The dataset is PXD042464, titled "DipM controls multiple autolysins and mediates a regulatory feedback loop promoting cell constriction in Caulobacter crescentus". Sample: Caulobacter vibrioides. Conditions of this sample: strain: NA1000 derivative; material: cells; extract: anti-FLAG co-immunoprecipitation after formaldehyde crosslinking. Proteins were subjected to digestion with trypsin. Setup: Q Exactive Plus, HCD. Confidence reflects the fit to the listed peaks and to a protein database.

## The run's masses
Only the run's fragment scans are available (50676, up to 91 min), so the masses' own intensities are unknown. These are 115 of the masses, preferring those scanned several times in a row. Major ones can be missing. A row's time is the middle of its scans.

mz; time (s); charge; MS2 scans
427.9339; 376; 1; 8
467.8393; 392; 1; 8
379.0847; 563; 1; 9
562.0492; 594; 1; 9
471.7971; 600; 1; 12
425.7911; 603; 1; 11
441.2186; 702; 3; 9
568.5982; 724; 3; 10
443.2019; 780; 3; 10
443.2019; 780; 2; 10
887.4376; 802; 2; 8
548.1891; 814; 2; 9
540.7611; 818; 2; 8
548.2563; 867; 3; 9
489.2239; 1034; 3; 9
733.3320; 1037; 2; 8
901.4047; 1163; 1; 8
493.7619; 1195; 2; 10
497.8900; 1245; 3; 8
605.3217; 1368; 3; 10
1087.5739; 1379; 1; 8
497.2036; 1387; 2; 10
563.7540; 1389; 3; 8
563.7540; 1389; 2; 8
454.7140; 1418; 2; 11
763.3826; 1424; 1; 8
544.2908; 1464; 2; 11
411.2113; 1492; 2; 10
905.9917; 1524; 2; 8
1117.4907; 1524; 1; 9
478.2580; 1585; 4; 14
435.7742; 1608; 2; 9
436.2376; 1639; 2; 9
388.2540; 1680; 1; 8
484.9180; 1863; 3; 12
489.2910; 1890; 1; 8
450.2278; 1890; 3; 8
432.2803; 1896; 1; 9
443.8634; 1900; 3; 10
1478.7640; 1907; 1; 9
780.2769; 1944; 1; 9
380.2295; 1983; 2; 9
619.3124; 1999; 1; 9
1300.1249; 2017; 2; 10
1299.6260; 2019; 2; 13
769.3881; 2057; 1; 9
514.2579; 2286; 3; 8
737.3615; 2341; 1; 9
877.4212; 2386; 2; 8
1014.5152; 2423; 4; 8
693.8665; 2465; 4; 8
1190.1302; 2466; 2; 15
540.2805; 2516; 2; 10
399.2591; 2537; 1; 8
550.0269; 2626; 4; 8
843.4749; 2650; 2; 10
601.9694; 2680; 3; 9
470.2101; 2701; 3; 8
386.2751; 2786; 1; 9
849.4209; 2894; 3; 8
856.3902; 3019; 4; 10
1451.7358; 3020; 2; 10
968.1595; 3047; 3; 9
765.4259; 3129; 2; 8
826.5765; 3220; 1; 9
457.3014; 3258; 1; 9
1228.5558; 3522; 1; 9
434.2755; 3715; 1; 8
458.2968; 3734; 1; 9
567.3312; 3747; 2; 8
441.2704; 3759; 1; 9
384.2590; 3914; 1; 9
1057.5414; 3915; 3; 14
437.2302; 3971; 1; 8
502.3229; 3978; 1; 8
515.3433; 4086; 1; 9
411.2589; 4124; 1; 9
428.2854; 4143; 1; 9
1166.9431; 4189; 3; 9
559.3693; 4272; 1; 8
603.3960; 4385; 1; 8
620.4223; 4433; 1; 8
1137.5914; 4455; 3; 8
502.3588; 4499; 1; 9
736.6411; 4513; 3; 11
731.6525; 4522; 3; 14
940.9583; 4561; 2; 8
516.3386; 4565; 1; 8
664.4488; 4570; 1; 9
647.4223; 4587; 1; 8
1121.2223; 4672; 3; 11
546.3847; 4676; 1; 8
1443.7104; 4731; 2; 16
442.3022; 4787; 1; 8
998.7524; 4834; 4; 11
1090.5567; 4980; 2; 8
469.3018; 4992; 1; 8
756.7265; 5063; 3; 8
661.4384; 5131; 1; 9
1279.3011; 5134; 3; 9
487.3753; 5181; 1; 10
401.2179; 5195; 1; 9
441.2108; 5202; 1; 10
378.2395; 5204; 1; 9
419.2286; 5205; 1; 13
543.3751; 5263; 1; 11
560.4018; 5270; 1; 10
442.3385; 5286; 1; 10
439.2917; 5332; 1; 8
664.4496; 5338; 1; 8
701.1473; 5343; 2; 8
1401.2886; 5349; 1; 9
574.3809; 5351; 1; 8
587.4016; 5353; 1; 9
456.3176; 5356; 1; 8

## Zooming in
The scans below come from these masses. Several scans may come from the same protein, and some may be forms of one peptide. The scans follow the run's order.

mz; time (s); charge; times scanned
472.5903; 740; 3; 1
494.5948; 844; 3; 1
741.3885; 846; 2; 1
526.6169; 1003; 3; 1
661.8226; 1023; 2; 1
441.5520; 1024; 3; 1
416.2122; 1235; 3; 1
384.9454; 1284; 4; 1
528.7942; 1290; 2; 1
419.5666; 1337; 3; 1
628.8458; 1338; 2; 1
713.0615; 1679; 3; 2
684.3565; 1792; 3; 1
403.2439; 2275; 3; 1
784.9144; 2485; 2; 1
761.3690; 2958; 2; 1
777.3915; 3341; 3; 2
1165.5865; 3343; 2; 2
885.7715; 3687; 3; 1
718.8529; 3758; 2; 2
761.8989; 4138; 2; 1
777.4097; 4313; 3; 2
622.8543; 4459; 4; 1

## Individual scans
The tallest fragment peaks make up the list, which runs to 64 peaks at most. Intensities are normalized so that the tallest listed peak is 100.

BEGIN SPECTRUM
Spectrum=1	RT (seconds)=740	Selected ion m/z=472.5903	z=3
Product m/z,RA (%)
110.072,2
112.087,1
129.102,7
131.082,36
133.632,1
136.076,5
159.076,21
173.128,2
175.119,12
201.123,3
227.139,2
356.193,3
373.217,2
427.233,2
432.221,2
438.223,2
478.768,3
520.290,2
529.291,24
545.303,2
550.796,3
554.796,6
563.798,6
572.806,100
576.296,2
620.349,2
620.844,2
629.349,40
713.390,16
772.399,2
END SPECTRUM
Peptide candidates:
1) SAISTSRPATAPTR - secure
Source protein: Methyl-accepting chemotaxis protein (CCNA_02364, A0A0H3CBW6)
Assigned peaks:
  112.087 immonium R-NH3
  131.082 a2
  159.076 b2
  173.128 internal-IS-CO
  175.119 y1
  201.123 internal-IS
  356.193 y3-NH3
  373.217 y3
  427.233 y4-NH3
  432.221 internal-STSR
  478.768 y9^2
  520.290 y10-H2O^2
  529.291 y10^2
  545.303 y5
  563.798 y11-H2O^2
  572.806 y11^2
  620.349 y12-H2O^2
  629.349 y12^2
  713.390 y7

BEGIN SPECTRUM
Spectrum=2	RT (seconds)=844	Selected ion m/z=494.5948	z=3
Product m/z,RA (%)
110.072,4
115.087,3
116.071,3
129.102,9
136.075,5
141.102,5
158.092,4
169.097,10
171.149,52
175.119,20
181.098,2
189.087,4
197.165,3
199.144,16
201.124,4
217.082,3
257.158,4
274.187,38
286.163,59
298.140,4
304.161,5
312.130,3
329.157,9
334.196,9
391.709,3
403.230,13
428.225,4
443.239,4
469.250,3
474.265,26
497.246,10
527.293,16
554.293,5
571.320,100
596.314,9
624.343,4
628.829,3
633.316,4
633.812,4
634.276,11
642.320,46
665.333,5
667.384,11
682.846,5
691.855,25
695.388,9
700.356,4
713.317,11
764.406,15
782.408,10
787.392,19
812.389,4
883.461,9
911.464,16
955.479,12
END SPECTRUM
Peptide candidates:
1) VVGRDPASEPAEVR - secure
Source protein: ABC transporter, ATP-binding protein (CCNA_01586, A0A0H3C8C0)
Assigned peaks:
  141.102 internal-PA-CO
  158.092 y1-NH3
  169.097 internal-PA
  171.149 a2
  175.119 y1
  189.087 internal-SE-CO
  199.144 b2
  217.082 internal-SE
  257.158 y2-NH3
  274.187 y2
  286.163 y5^2
  298.140 internal-EPA
  304.161 b6-NH3^2
  329.157 internal-GRD
  391.709 b8^2
  403.230 y3
  428.225 internal-VGRD
  474.265 y4
  527.293 b5
  554.293 y5-NH3
  571.320 y5
  624.343 b6
  633.316 y12-H2O^2
  633.812 y12-NH3^2
  642.320 y12^2
  667.384 a7
  682.846 y13-H2O^2
  691.855 y13^2
  695.388 b7
  700.356 y6
  764.406 b8-H2O
  782.408 b8
  787.392 y7
  883.461 a9
  911.464 b9
  955.479 y9

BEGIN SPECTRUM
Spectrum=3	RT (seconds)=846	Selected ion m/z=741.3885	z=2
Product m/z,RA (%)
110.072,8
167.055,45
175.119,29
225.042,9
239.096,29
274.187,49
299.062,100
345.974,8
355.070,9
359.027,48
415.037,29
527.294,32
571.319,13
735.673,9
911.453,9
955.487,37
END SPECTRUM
Same neutral mass as scan 2, in a different charge state and at about the same time. The peaks in common include that scan's b5, b9, y1, y2, y5 and y9.
Peptide candidates:
1) VVGRDPASEPAEVR - probable
Source protein: ABC transporter, ATP-binding protein (CCNA_01586, A0A0H3C8C0)
Assigned peaks:
  175.119 y1
  274.187 y2
  527.294 b5
  571.319 y5
  911.453 b9
  955.487 y9

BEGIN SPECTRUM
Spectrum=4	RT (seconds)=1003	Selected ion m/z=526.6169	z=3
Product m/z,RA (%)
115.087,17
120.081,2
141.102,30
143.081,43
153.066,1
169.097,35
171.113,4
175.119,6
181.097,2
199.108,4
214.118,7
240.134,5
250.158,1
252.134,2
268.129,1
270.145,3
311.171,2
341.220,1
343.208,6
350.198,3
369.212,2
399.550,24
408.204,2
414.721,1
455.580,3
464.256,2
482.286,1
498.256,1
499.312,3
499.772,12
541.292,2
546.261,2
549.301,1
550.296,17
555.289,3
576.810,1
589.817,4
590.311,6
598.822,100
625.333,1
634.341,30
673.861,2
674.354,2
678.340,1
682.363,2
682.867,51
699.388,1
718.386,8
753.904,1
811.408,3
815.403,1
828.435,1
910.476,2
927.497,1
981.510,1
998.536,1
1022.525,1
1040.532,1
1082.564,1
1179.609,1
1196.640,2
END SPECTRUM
Peptide candidates:
1) AAAPAPTAVEAERPAR - secure
Source protein: DEAD-box ATP-dependent RNA helicase RhpA (rhlB, A0A0H3C8I9)
Assigned peaks:
  115.087 a2
  141.102 internal-AP-CO
  143.081 b2
  169.097 internal-AP
  171.113 internal-AV
  175.119 y1
  181.097 internal-PT-H2O
  199.108 internal-PT
  214.118 b3
  240.134 internal-AAP
  250.158 y4^2
  252.134 internal-APT-H2O
  270.145 internal-APT
  311.171 b4
  343.208 y3
  350.198 y6^2
  369.212 internal-PTAV
  414.721 y7^2
  455.580 y13^3
  464.256 y8^2
  482.286 y4-NH3
  498.256 internal-PTAVE
  499.312 y4
  499.772 y9^2
  541.292 y10-H2O^2
  550.296 y10^2
  589.817 y11-H2O^2
  590.311 y11-NH3^2
  598.822 y11^2
  625.333 y12-H2O^2
  634.341 y12^2
  673.861 y13-H2O^2
  674.354 y13-NH3^2
  682.363 y6-NH3
  682.867 y13^2
  699.388 y6
  718.386 y14^2
  753.904 y15^2
  811.408 y7-NH3
  828.435 y7
  910.476 y8-NH3
  927.497 y8
  981.510 y9-NH3
  998.536 y9
  1082.564 y10-NH3
  1179.609 y11-NH3
  1196.640 y11

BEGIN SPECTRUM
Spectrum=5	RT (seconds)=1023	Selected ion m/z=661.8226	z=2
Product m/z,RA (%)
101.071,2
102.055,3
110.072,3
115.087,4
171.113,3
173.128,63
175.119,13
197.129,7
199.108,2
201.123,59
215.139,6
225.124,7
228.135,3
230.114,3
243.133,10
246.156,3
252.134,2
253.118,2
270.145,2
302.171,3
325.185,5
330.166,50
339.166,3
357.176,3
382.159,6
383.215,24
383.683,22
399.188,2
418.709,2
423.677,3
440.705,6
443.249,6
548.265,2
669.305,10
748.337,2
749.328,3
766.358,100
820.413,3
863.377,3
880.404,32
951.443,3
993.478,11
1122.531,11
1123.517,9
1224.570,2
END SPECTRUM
Peptide candidates:
1) SLELNPGNDHAR - probable
Source protein: Beta-lactamase (CCNA_00611, A0A0H3C672)
Assigned peaks:
  102.055 immonium E
  110.072 immonium H
  173.128 a2
  175.119 y1
  201.123 b2
  215.139 internal-LE-CO
  225.124 internal-LE-H2O
  228.135 internal-LN
  243.133 internal-LE
  246.156 y2
  302.171 a3
  325.185 internal-LNP
  330.166 b3
  339.166 internal-ELN-H2O
  357.176 internal-ELN
  383.215 y3
  383.683 y7^2
  440.705 y8^2
  443.249 b4
  669.305 y6
  749.328 y7-NH3
  766.358 y7
  863.377 y8-NH3
  880.404 y8
  993.478 y9
  1122.531 y10

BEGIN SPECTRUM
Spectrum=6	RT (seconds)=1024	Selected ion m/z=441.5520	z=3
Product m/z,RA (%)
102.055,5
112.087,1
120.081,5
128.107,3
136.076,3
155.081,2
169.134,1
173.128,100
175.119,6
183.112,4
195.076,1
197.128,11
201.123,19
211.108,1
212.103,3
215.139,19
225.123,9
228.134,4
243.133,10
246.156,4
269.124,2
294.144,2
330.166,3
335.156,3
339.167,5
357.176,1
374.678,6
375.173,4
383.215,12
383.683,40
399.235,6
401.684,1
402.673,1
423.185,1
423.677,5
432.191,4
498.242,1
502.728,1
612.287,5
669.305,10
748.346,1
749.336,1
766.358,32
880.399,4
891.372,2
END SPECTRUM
Same neutral mass as scan 5, in a different charge state and at about the same time. The peaks in common include scan 5's b3, y1, y2, y3, y6, y7, y7^2 and y8.
Peptide candidates:
1) SLELNPGNDHAR - secure
Source protein: Beta-lactamase (CCNA_00611, A0A0H3C672)
Assigned peaks:
  102.055 immonium E
  112.087 immonium R-NH3
  155.081 internal-PG
  173.128 a2
  175.119 y1
  183.112 b2-H2O
  201.123 b2
  212.103 internal-NP
  215.139 internal-LE-CO
  225.123 internal-LE-H2O
  228.134 internal-LN
  243.133 internal-LE
  246.156 y2
  269.124 internal-NPG
  330.166 b3
  335.156 y6^2
  339.167 internal-ELN-H2O
  357.176 internal-ELN
  374.678 y7-H2O^2
  375.173 y7-NH3^2
  383.215 y3
  383.683 y7^2
  432.191 y8-NH3^2
  498.242 y4
  612.287 y5
  669.305 y6
  748.346 y7-H2O
  749.336 y7-NH3
  766.358 y7
  880.399 y8

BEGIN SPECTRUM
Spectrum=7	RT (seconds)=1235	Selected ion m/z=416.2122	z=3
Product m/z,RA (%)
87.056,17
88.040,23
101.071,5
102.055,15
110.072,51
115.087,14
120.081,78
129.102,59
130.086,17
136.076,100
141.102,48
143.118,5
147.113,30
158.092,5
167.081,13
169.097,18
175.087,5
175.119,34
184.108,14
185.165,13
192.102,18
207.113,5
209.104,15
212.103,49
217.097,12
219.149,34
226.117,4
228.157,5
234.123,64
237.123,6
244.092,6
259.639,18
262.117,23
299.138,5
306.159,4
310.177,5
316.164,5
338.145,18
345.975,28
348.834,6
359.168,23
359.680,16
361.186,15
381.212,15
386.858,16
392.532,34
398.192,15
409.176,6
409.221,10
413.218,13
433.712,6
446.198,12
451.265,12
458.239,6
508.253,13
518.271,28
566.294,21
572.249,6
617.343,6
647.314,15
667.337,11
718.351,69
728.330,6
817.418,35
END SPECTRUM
Peptide candidates:
1) APNFVAEHAYK - secure
Source protein: Arginine--tRNA ligase (argS, B8H4W0)
Assigned peaks:
  87.056 immonium N
  102.055 immonium E
  110.072 immonium H
  120.081 immonium F
  129.102 y1-H2O
  130.086 y1-NH3
  136.076 immonium Y
  141.102 a2
  147.113 y1
  169.097 b2
  184.108 internal-PN-CO
  209.104 internal-HA
  212.103 internal-PN
  234.123 internal-NF-CO
  259.639 y4^2
  262.117 internal-NF
  310.177 y2
  338.145 internal-AEH
  359.680 y6^2
  361.186 internal-NFV
  381.212 y3
  392.532 y10^3
  433.712 b8^2
  458.239 internal-PNFV
  518.271 y4
  647.314 y5
  718.351 y6
  817.418 y7

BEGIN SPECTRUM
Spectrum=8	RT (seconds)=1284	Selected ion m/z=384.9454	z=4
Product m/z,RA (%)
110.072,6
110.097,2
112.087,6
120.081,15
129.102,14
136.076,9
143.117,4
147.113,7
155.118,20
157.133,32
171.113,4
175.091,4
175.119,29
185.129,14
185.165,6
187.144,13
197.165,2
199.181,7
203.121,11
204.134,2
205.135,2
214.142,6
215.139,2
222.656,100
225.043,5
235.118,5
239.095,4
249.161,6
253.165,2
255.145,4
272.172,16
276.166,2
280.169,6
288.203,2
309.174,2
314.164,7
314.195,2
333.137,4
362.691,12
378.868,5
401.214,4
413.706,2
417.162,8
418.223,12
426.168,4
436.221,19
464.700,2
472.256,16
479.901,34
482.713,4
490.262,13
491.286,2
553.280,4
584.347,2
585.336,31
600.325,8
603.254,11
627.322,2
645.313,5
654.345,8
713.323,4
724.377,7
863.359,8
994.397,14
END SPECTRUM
Peptide candidates:
1) VMAREDFEDLRR - secure
Source protein: CsgG-related curli protein (CCNA_01766, A0A0H3C7C9)
Assigned peaks:
  112.087 immonium R-NH3
  120.081 immonium F
  175.119 y1
  203.121 a2
  214.142 y3-NH3^2
  222.656 y3^2
  280.169 y4^2
  314.195 y2-NH3
  418.223 y6^2
  436.221 y10^3
  479.901 y11^3
  645.313 y10-NH3^2

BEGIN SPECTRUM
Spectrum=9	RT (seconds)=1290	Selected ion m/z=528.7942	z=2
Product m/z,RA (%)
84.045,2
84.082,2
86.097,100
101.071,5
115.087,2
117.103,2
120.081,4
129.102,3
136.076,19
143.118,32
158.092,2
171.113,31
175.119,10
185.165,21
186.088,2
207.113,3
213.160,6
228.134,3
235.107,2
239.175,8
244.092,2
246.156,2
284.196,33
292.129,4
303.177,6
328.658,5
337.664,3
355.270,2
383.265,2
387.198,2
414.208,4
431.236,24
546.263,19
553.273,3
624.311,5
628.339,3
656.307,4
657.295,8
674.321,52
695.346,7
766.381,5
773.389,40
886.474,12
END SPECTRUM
Peptide candidates:
1) GLLVQDQGAR - secure
Source protein: Arginine--tRNA ligase (argS, B8H4W0)
Assigned peaks:
  84.045 immonium Q-NH3
  86.097 immonium L/I
  101.071 immonium Q
  143.118 a2
  158.092 y1-NH3
  171.113 b2
  175.119 y1
  185.165 internal-LV-CO
  186.088 internal-QG
  213.160 internal-LV
  228.134 internal-VQ
  244.092 internal-QD
  246.156 y2
  284.196 b3
  303.177 y3
  328.658 y6-H2O^2
  337.664 y6^2
  355.270 a4
  383.265 b4
  387.198 y7^2
  414.208 y4-NH3
  431.236 y4
  546.263 y5
  656.307 y6-H2O
  657.295 y6-NH3
  674.321 y6
  773.389 y7
  886.474 y8
Probably mixed in: GAYAAAYNTR (2+, m/z 529.26): b3 292.129, y4 553.273, y5 624.311, y6 695.346, y7 766.381

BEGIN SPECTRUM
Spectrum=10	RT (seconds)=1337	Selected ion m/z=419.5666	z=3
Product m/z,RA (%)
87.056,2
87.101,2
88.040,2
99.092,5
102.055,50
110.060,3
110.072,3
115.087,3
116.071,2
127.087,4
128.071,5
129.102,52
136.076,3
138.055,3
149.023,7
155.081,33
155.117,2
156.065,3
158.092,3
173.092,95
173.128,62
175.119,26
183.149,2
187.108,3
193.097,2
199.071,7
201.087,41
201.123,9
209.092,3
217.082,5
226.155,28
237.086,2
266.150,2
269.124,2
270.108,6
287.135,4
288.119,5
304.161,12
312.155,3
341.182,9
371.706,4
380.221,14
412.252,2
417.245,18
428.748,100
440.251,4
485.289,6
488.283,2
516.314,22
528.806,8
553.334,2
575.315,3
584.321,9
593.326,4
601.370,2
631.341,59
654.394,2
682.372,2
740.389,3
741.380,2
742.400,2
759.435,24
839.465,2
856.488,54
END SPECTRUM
Peptide candidates:
1) AESLPKDVIER - secure
Source protein: Probable transcriptional regulatory protein CCNA_03352 (CCNA_03352, B8H462)
Assigned peaks:
  88.040 immonium D
  102.055 immonium E
  158.092 y1-NH3
  173.092 a2
  173.128 internal-SL-CO
  175.119 y1
  199.071 internal-ES-H2O
  201.087 b2
  201.123 internal-SL
  217.082 internal-ES
  226.155 internal-PK
  270.108 b3-H2O
  287.135 y2-NH3
  288.119 b3
  304.161 y2
  341.182 internal-PKD
  371.706 y6-NH3^2
  380.221 y6^2
  417.245 y3
  428.748 y7^2
  440.251 internal-PKDV
  485.289 y8^2
  516.314 y4
  528.806 y9^2
  553.334 internal-PKDVI
  584.321 y10-H2O^2
  593.326 y10^2
  631.341 y5
  682.372 internal-PKDVIE
  741.380 b7
  759.435 y6
  839.465 y7-NH3
  856.488 y7

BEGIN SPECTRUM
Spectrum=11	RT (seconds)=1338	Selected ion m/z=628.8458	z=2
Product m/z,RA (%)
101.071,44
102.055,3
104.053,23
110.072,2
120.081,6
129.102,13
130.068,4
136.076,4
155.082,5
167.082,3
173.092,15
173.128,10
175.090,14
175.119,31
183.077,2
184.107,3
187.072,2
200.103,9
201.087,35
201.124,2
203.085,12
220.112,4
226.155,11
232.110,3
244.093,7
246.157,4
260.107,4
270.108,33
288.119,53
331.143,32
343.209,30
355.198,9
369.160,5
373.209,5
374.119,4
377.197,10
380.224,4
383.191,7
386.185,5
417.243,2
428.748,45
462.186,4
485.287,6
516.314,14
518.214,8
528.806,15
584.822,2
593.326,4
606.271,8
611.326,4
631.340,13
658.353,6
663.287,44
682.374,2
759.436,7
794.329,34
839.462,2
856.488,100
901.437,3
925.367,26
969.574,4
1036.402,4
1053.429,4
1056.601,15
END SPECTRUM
The same neutral mass as scan 10, in a different charge state and at about the same time. Recurring here: scan 10's y5, y6, y6^2, y7, y7^2, y8^2, y9^2 and y10^2.
Peptide candidates:
1) AESLPKDVIER - secure
Source protein: Probable transcriptional regulatory protein CCNA_03352 (CCNA_03352, B8H462)
Assigned peaks:
  102.055 immonium E
  173.092 a2
  173.128 internal-SL-CO
  175.119 y1
  183.077 b2-H2O
  201.087 b2
  201.124 internal-SL
  226.155 internal-PK
  270.108 b3-H2O
  288.119 b3
  380.224 y6^2
  383.191 b4-H2O
  417.243 y3
  428.748 y7^2
  485.287 y8^2
  516.314 y4
  528.806 y9^2
  593.326 y10^2
  631.340 y5
  682.374 internal-PKDVIE
  759.436 y6
  839.462 y7-NH3
  856.488 y7
  969.574 y8
  1056.601 y9
Probably mixed in: MAQMMGGGDMAR (2+, m/z 628.26): b2 203.085, y2 246.157, b3 331.143, y3 377.197, b4 462.186, y7 663.287, y8 794.329, y9 925.367, y10 1053.429

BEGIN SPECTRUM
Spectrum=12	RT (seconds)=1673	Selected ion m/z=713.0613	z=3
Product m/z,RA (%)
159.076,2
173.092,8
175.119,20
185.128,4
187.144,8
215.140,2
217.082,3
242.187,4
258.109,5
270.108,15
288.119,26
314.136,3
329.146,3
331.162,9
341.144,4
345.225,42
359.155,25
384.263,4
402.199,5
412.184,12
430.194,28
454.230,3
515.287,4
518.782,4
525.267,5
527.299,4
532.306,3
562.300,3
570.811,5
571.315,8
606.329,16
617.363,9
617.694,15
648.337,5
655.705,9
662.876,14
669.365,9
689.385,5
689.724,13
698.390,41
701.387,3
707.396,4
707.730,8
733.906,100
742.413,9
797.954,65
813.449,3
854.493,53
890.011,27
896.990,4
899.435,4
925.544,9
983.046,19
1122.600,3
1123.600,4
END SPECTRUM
Peptide candidates: no confident match

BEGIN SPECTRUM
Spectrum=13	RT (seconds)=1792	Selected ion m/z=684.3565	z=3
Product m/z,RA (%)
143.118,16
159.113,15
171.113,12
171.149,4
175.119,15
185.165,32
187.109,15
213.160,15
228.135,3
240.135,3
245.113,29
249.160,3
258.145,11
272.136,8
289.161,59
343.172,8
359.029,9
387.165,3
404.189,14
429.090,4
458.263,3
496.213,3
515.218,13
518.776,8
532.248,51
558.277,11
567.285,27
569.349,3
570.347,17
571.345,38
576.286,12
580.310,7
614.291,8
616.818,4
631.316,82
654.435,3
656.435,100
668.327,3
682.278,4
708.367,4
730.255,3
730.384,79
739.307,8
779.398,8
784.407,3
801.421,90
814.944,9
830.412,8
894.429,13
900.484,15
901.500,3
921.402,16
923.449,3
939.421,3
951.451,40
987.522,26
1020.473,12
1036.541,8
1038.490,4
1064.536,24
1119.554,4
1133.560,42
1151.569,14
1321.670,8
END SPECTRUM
Peptide candidates:
1) IVTEHQADGISVAVVQDNR - secure
Source protein: Beta-lactamase (CCNA_00611, A0A0H3C672)
Assigned peaks:
  143.118 internal-GI-CO
  159.113 internal-SV-CO
  171.113 internal-GI
  175.119 y1
  185.165 a2
  187.109 internal-SV
  213.160 b2
  228.135 internal-VQ
  240.135 internal-GIS-H2O
  258.145 internal-GIS
  272.136 y2-NH3
  289.161 y2
  387.165 y3-NH3
  404.189 y3
  496.213 internal-TEHQ
  515.218 y4-NH3
  532.248 y4
  567.285 b11-H2O^2
  576.286 b11^2
  580.310 b5
  614.291 y5-NH3
  616.818 b12-H2O^2
  631.316 y5
  708.367 b6
  730.384 y6
  779.398 b7
  801.421 y7
  894.429 b8
  900.484 y8
  951.451 b9
  987.522 y9
  1036.541 a10
  1064.536 b10
  1133.560 b11-H2O
  1151.569 b11
  1321.670 b13

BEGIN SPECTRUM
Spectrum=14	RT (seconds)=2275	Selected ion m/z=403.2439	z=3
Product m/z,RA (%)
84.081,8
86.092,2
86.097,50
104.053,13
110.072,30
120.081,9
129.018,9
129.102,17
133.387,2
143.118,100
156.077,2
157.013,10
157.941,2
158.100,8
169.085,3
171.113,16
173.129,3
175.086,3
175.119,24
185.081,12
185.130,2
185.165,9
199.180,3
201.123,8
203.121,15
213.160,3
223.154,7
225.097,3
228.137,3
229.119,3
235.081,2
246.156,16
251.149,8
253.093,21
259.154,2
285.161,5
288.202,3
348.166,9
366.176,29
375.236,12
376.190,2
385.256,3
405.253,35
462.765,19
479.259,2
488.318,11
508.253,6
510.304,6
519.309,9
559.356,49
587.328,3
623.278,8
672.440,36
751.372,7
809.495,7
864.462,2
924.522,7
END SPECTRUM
Peptide candidates:
1) AVIDHLALTVR - secure
Source protein: ABC transporter, ATP-binding protein (CCNA_01586, A0A0H3C8C0)
Assigned peaks:
  86.097 immonium L/I
  110.072 immonium H
  143.118 a2
  171.113 b2
  173.129 internal-TV-CO
  175.119 y1
  185.130 internal-LA
  185.165 internal-VI-CO
  201.123 internal-TV
  213.160 internal-VI
  223.154 internal-HL-CO
  225.097 internal-DH-CO
  229.119 internal-ID
  251.149 internal-HL
  253.093 internal-DH
  366.176 internal-IDH
  375.236 y3
  405.253 y7^2
  462.765 y8^2
  479.259 internal-IDHL
  488.318 y4
  510.304 y9-H2O^2
  519.309 y9^2
  559.356 y5
  672.440 y6
  809.495 y7
  924.522 y8

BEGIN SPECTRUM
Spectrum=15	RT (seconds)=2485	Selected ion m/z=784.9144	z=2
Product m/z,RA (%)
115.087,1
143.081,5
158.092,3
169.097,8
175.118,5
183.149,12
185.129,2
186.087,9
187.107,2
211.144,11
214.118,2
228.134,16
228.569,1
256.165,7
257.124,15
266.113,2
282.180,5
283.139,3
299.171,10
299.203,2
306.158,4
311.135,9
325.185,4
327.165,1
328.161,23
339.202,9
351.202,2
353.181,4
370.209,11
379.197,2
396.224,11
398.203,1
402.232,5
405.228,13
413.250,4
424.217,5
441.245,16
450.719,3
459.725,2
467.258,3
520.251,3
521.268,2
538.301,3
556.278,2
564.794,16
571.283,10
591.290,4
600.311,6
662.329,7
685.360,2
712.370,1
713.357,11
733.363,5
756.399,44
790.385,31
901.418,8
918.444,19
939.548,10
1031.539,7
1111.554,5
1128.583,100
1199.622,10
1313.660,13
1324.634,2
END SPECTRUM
Peptide candidates:
1) AAINAPIQGAAADVMR - secure
Source protein: DNA polymerase I (polA, A0A0H3CCK5)
Assigned peaks:
  115.087 a2
  143.081 b2
  158.092 y1-NH3
  169.097 internal-AP
  175.118 y1
  183.149 internal-PI-CO
  185.129 internal-AI
  186.087 internal-NA
  211.144 internal-PI
  214.118 internal-AAA
  228.134 internal-IN
  256.165 b3
  257.124 internal-QGA
  282.180 internal-API
  283.139 internal-NAP
  299.171 internal-AIN
  306.158 y2
  328.161 internal-QGAA
  339.202 internal-PIQ
  353.181 b4-NH3
  370.209 b4
  396.224 internal-INAP
  405.228 y3
  413.250 a5
  424.217 b5-NH3
  441.245 b5
  450.719 y9-H2O^2
  459.725 y9^2
  467.258 internal-PIQGA
  520.251 y4
  521.268 b6-NH3
  538.301 b6
  556.278 y11-NH3^2
  564.794 y11^2
  591.290 y5
  600.311 y12^2
  662.329 y6
  733.363 y7
  790.385 y8
  901.418 y9-NH3
  918.444 y9
  1031.539 y10
  1111.554 y11-NH3
  1128.583 y11
  1199.622 y12
  1313.660 y13

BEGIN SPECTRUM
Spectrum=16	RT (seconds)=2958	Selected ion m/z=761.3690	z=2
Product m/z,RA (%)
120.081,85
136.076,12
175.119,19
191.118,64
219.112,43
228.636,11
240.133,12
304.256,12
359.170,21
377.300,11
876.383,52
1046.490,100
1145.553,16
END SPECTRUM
Peptide candidates:
1) AFGTVGLAEEAWDR - probable
Source protein: ABC transporter, ATP-binding protein (CCNA_01586, A0A0H3C8C0)
Assigned peaks:
  120.081 immonium F
  175.119 y1
  191.118 a2
  219.112 b2
  359.170 b4-H2O
  876.383 y7
  1046.490 y9
  1145.553 y10

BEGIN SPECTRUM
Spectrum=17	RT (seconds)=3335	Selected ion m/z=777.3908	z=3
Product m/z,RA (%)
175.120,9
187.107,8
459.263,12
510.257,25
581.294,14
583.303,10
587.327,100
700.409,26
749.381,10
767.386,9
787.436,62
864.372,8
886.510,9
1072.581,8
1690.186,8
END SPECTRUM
Peptide candidates:
1) GYDGTGLEAPPSIDAVSLGAGNLR - probable
Source protein: Beta-lactamase (CCNA_00611, A0A0H3C672)
Assigned peaks:
  175.120 y1
  187.107 internal-VS
  459.263 y4
  510.257 internal-PPSID
  581.294 internal-PPSIDA
  587.327 y6
  700.409 y7
  787.436 y8
  864.372 b9
  886.510 y9
  1072.581 y11

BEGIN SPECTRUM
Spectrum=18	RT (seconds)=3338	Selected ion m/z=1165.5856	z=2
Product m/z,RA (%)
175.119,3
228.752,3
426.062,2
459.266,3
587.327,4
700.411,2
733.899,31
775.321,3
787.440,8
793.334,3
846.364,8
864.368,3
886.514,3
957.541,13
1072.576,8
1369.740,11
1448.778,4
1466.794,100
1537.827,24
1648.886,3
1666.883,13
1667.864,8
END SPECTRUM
The same neutral mass as scan 17, at another charge and at about the same time. Shared peaks include scan 17's b9, y1, y4, y6, y7, y8, y9 and y11.
Peptide candidates:
1) GYDGTGLEAPPSIDAVSLGAGNLR - secure
Source protein: Beta-lactamase (CCNA_00611, A0A0H3C672)
Assigned peaks:
  175.119 y1
  459.266 y4
  587.327 y6
  700.411 y7
  733.899 y15^2
  775.321 b8-H2O
  787.440 y8
  793.334 b8
  846.364 b9-H2O
  864.368 b9
  886.514 y9
  957.541 y10
  1072.576 y11
  1369.740 y14
  1448.778 y15-H2O
  1466.794 y15
  1537.827 y16
  1648.886 y17-H2O
  1666.883 y17

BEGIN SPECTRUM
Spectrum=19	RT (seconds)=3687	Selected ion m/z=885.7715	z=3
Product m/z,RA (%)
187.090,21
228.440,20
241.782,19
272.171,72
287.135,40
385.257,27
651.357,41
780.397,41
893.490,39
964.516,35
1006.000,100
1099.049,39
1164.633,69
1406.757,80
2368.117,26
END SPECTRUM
Peptide candidates:
1) TATGQWSTDSDVLESLALEHELPR - probable
Source protein: DNA polymerase I (polA, A0A0H3CCK5)
Assigned peaks:
  272.171 y2
  287.135 internal-TGQ
  385.257 y3
  651.357 y5
  780.397 y6
  893.490 y7
  964.516 y8
  1006.000 y18^2
  1099.049 y19^2
  1164.633 y10
  1406.757 y12

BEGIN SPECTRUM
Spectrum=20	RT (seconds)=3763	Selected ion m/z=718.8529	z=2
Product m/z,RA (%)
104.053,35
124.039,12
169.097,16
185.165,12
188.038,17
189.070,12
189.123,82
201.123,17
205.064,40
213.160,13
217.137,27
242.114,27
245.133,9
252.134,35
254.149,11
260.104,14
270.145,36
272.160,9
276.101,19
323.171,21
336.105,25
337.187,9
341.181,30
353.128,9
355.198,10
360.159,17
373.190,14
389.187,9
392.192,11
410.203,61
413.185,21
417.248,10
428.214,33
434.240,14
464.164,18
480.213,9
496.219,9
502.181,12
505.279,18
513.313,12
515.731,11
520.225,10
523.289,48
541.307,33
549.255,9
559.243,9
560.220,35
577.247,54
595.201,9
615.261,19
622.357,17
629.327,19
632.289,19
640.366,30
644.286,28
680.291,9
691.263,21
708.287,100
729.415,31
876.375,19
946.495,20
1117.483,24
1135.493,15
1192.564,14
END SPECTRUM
Peptide candidates:
1) MLDMGFIPDIER - probable
Source protein: DEAD-box ATP-dependent RNA helicase RhpA (rhlB, A0A0H3C8I9)
Assigned peaks:
  104.053 immonium M
  217.137 a2
  245.133 b2
  360.159 b3
  417.248 y3
  629.327 y5
  946.495 y8
  1192.564 y10

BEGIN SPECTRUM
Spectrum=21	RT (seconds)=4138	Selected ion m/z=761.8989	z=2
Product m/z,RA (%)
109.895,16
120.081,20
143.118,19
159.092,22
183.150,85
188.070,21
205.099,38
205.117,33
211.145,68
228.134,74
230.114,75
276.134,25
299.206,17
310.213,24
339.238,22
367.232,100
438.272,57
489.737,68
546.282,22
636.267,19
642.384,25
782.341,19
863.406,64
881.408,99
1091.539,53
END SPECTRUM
Peptide candidates:
1) TQSFGGGFVPLVGAVS - probable
Source protein: CsgG-related curli protein (CCNA_01766, A0A0H3C7C9)
Assigned peaks:
  120.081 immonium F
  205.117 y2
  228.134 internal-VGA
  230.114 b2
  310.213 internal-VPL
  367.232 internal-PLVG
  438.272 internal-PLVGA
  642.384 y7
  782.341 b8
  863.406 b9-H2O
  881.408 b9
  1091.539 b11

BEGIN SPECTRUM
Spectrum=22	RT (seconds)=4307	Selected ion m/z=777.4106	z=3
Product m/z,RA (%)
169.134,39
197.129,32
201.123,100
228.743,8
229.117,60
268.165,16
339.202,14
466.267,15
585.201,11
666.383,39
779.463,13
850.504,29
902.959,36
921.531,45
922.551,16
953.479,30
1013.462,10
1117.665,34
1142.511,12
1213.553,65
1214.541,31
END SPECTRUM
Peptide candidates:
1) DLSSLLSHC(cam)EAPVAALTVTAFK - probable
Source protein: CsgG-related curli protein (CCNA_01766, A0A0H3C7C9)
Assigned peaks:
  169.134 internal-PV-CO
  197.129 internal-PV
  201.123 a2
  229.117 b2
  268.165 internal-APV
  339.202 internal-APVA
  466.267 y4
  666.383 y6
  779.463 y7
  850.504 y8
  921.531 y9
  1013.462 b9
  1117.665 y11
  1142.511 b10
  1213.553 b11

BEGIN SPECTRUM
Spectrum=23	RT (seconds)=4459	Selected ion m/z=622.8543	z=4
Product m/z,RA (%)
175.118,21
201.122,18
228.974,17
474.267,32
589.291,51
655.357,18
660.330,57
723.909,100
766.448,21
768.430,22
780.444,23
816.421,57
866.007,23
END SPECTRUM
Peptide candidates:
1) LRGEGAAILIVTHDLIGVADIADR - probable
Source protein: ABC transporter, ATP-binding protein (CCNA_01586, A0A0H3C8C0)
Assigned peaks:
  175.118 y1
  201.122 internal-VT
  474.267 y4
  589.291 y5
  655.357 b7
  660.330 y6
  723.909 b14^2
  768.430 b8
  780.444 b15^2
  816.421 y8

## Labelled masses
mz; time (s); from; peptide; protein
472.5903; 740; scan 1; SAISTSRPATAPTR; Methyl-accepting chemotaxis protein (A0A0H3CBW6)
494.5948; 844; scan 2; VVGRDPASEPAEVR; ABC transporter, ATP-binding protein (A0A0H3C8C0)
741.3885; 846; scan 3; VVGRDPASEPAEVR; ABC transporter, ATP-binding protein (A0A0H3C8C0)
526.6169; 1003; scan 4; AAAPAPTAVEAERPAR; rhlB
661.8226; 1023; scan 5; SLELNPGNDHAR; Beta-lactamase (A0A0H3C672)
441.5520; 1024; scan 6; SLELNPGNDHAR; Beta-lactamase (A0A0H3C672)
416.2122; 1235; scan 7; APNFVAEHAYK; argS
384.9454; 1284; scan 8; VMAREDFEDLRR; CsgG-related curli protein (A0A0H3C7C9)
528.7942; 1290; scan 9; GLLVQDQGAR; argS
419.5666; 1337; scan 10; AESLPKDVIER; CCNA_03352
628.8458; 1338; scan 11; AESLPKDVIER; CCNA_03352
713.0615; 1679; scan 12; unlabelled; -
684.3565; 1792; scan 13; IVTEHQADGISVAVVQDNR; Beta-lactamase (A0A0H3C672)
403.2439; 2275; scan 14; AVIDHLALTVR; ABC transporter, ATP-binding protein (A0A0H3C8C0)
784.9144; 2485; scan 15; AAINAPIQGAAADVMR; polA
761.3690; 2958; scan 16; AFGTVGLAEEAWDR; ABC transporter, ATP-binding protein (A0A0H3C8C0)
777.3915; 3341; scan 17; GYDGTGLEAPPSIDAVSLGAGNLR; Beta-lactamase (A0A0H3C672)
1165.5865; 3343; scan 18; GYDGTGLEAPPSIDAVSLGAGNLR; Beta-lactamase (A0A0H3C672)
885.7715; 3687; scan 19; TATGQWSTDSDVLESLALEHELPR; polA
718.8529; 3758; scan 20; MLDMGFIPDIER; rhlB
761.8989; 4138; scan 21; TQSFGGGFVPLVGAVS; CsgG-related curli protein (A0A0H3C7C9)
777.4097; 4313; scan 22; DLSSLLSHC(cam)EAPVAALTVTAFK; CsgG-related curli protein (A0A0H3C7C9)
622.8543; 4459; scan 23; LRGEGAAILIVTHDLIGVADIADR; ABC transporter, ATP-binding protein (A0A0H3C8C0)

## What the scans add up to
- Scans 2, 3, 14, 16 and 23: 4 peptides of ABC transporter, ATP-binding protein (CCNA_01586, A0A0H3C8C0). These scans cover residues 20-30, 65-78, 119-132 and 182-205 of its 241 residues.
- Scans 4 and 20: 2 peptides of DEAD-box ATP-dependent RNA helicase RhpA (rhlB, A0A0H3C8I9). These scans cover residues 159-170 and 459-474 of its 517 residues.
- Scans 5, 6, 13, 17 and 18: 3 peptides of Beta-lactamase (CCNA_00611, A0A0H3C672). These scans cover residues 45-63, 247-270 and 470-481 of its 490 residues.
- Scans 7 and 9: 2 peptides of Arginine--tRNA ligase (argS, B8H4W0). These scans cover residues 301-310 and 538-548 of its 600 residues.
- Scans 8, 21 and 22: 3 peptides of CsgG-related curli protein (CCNA_01766, A0A0H3C7C9). These scans cover residues 31-52, 109-120 and 151-166 of its 261 residues.
- Scans 15 and 19: 2 peptides of DNA polymerase I (polA, A0A0H3CCK5). These scans cover residues 633-656 and 873-888 of its 963 residues.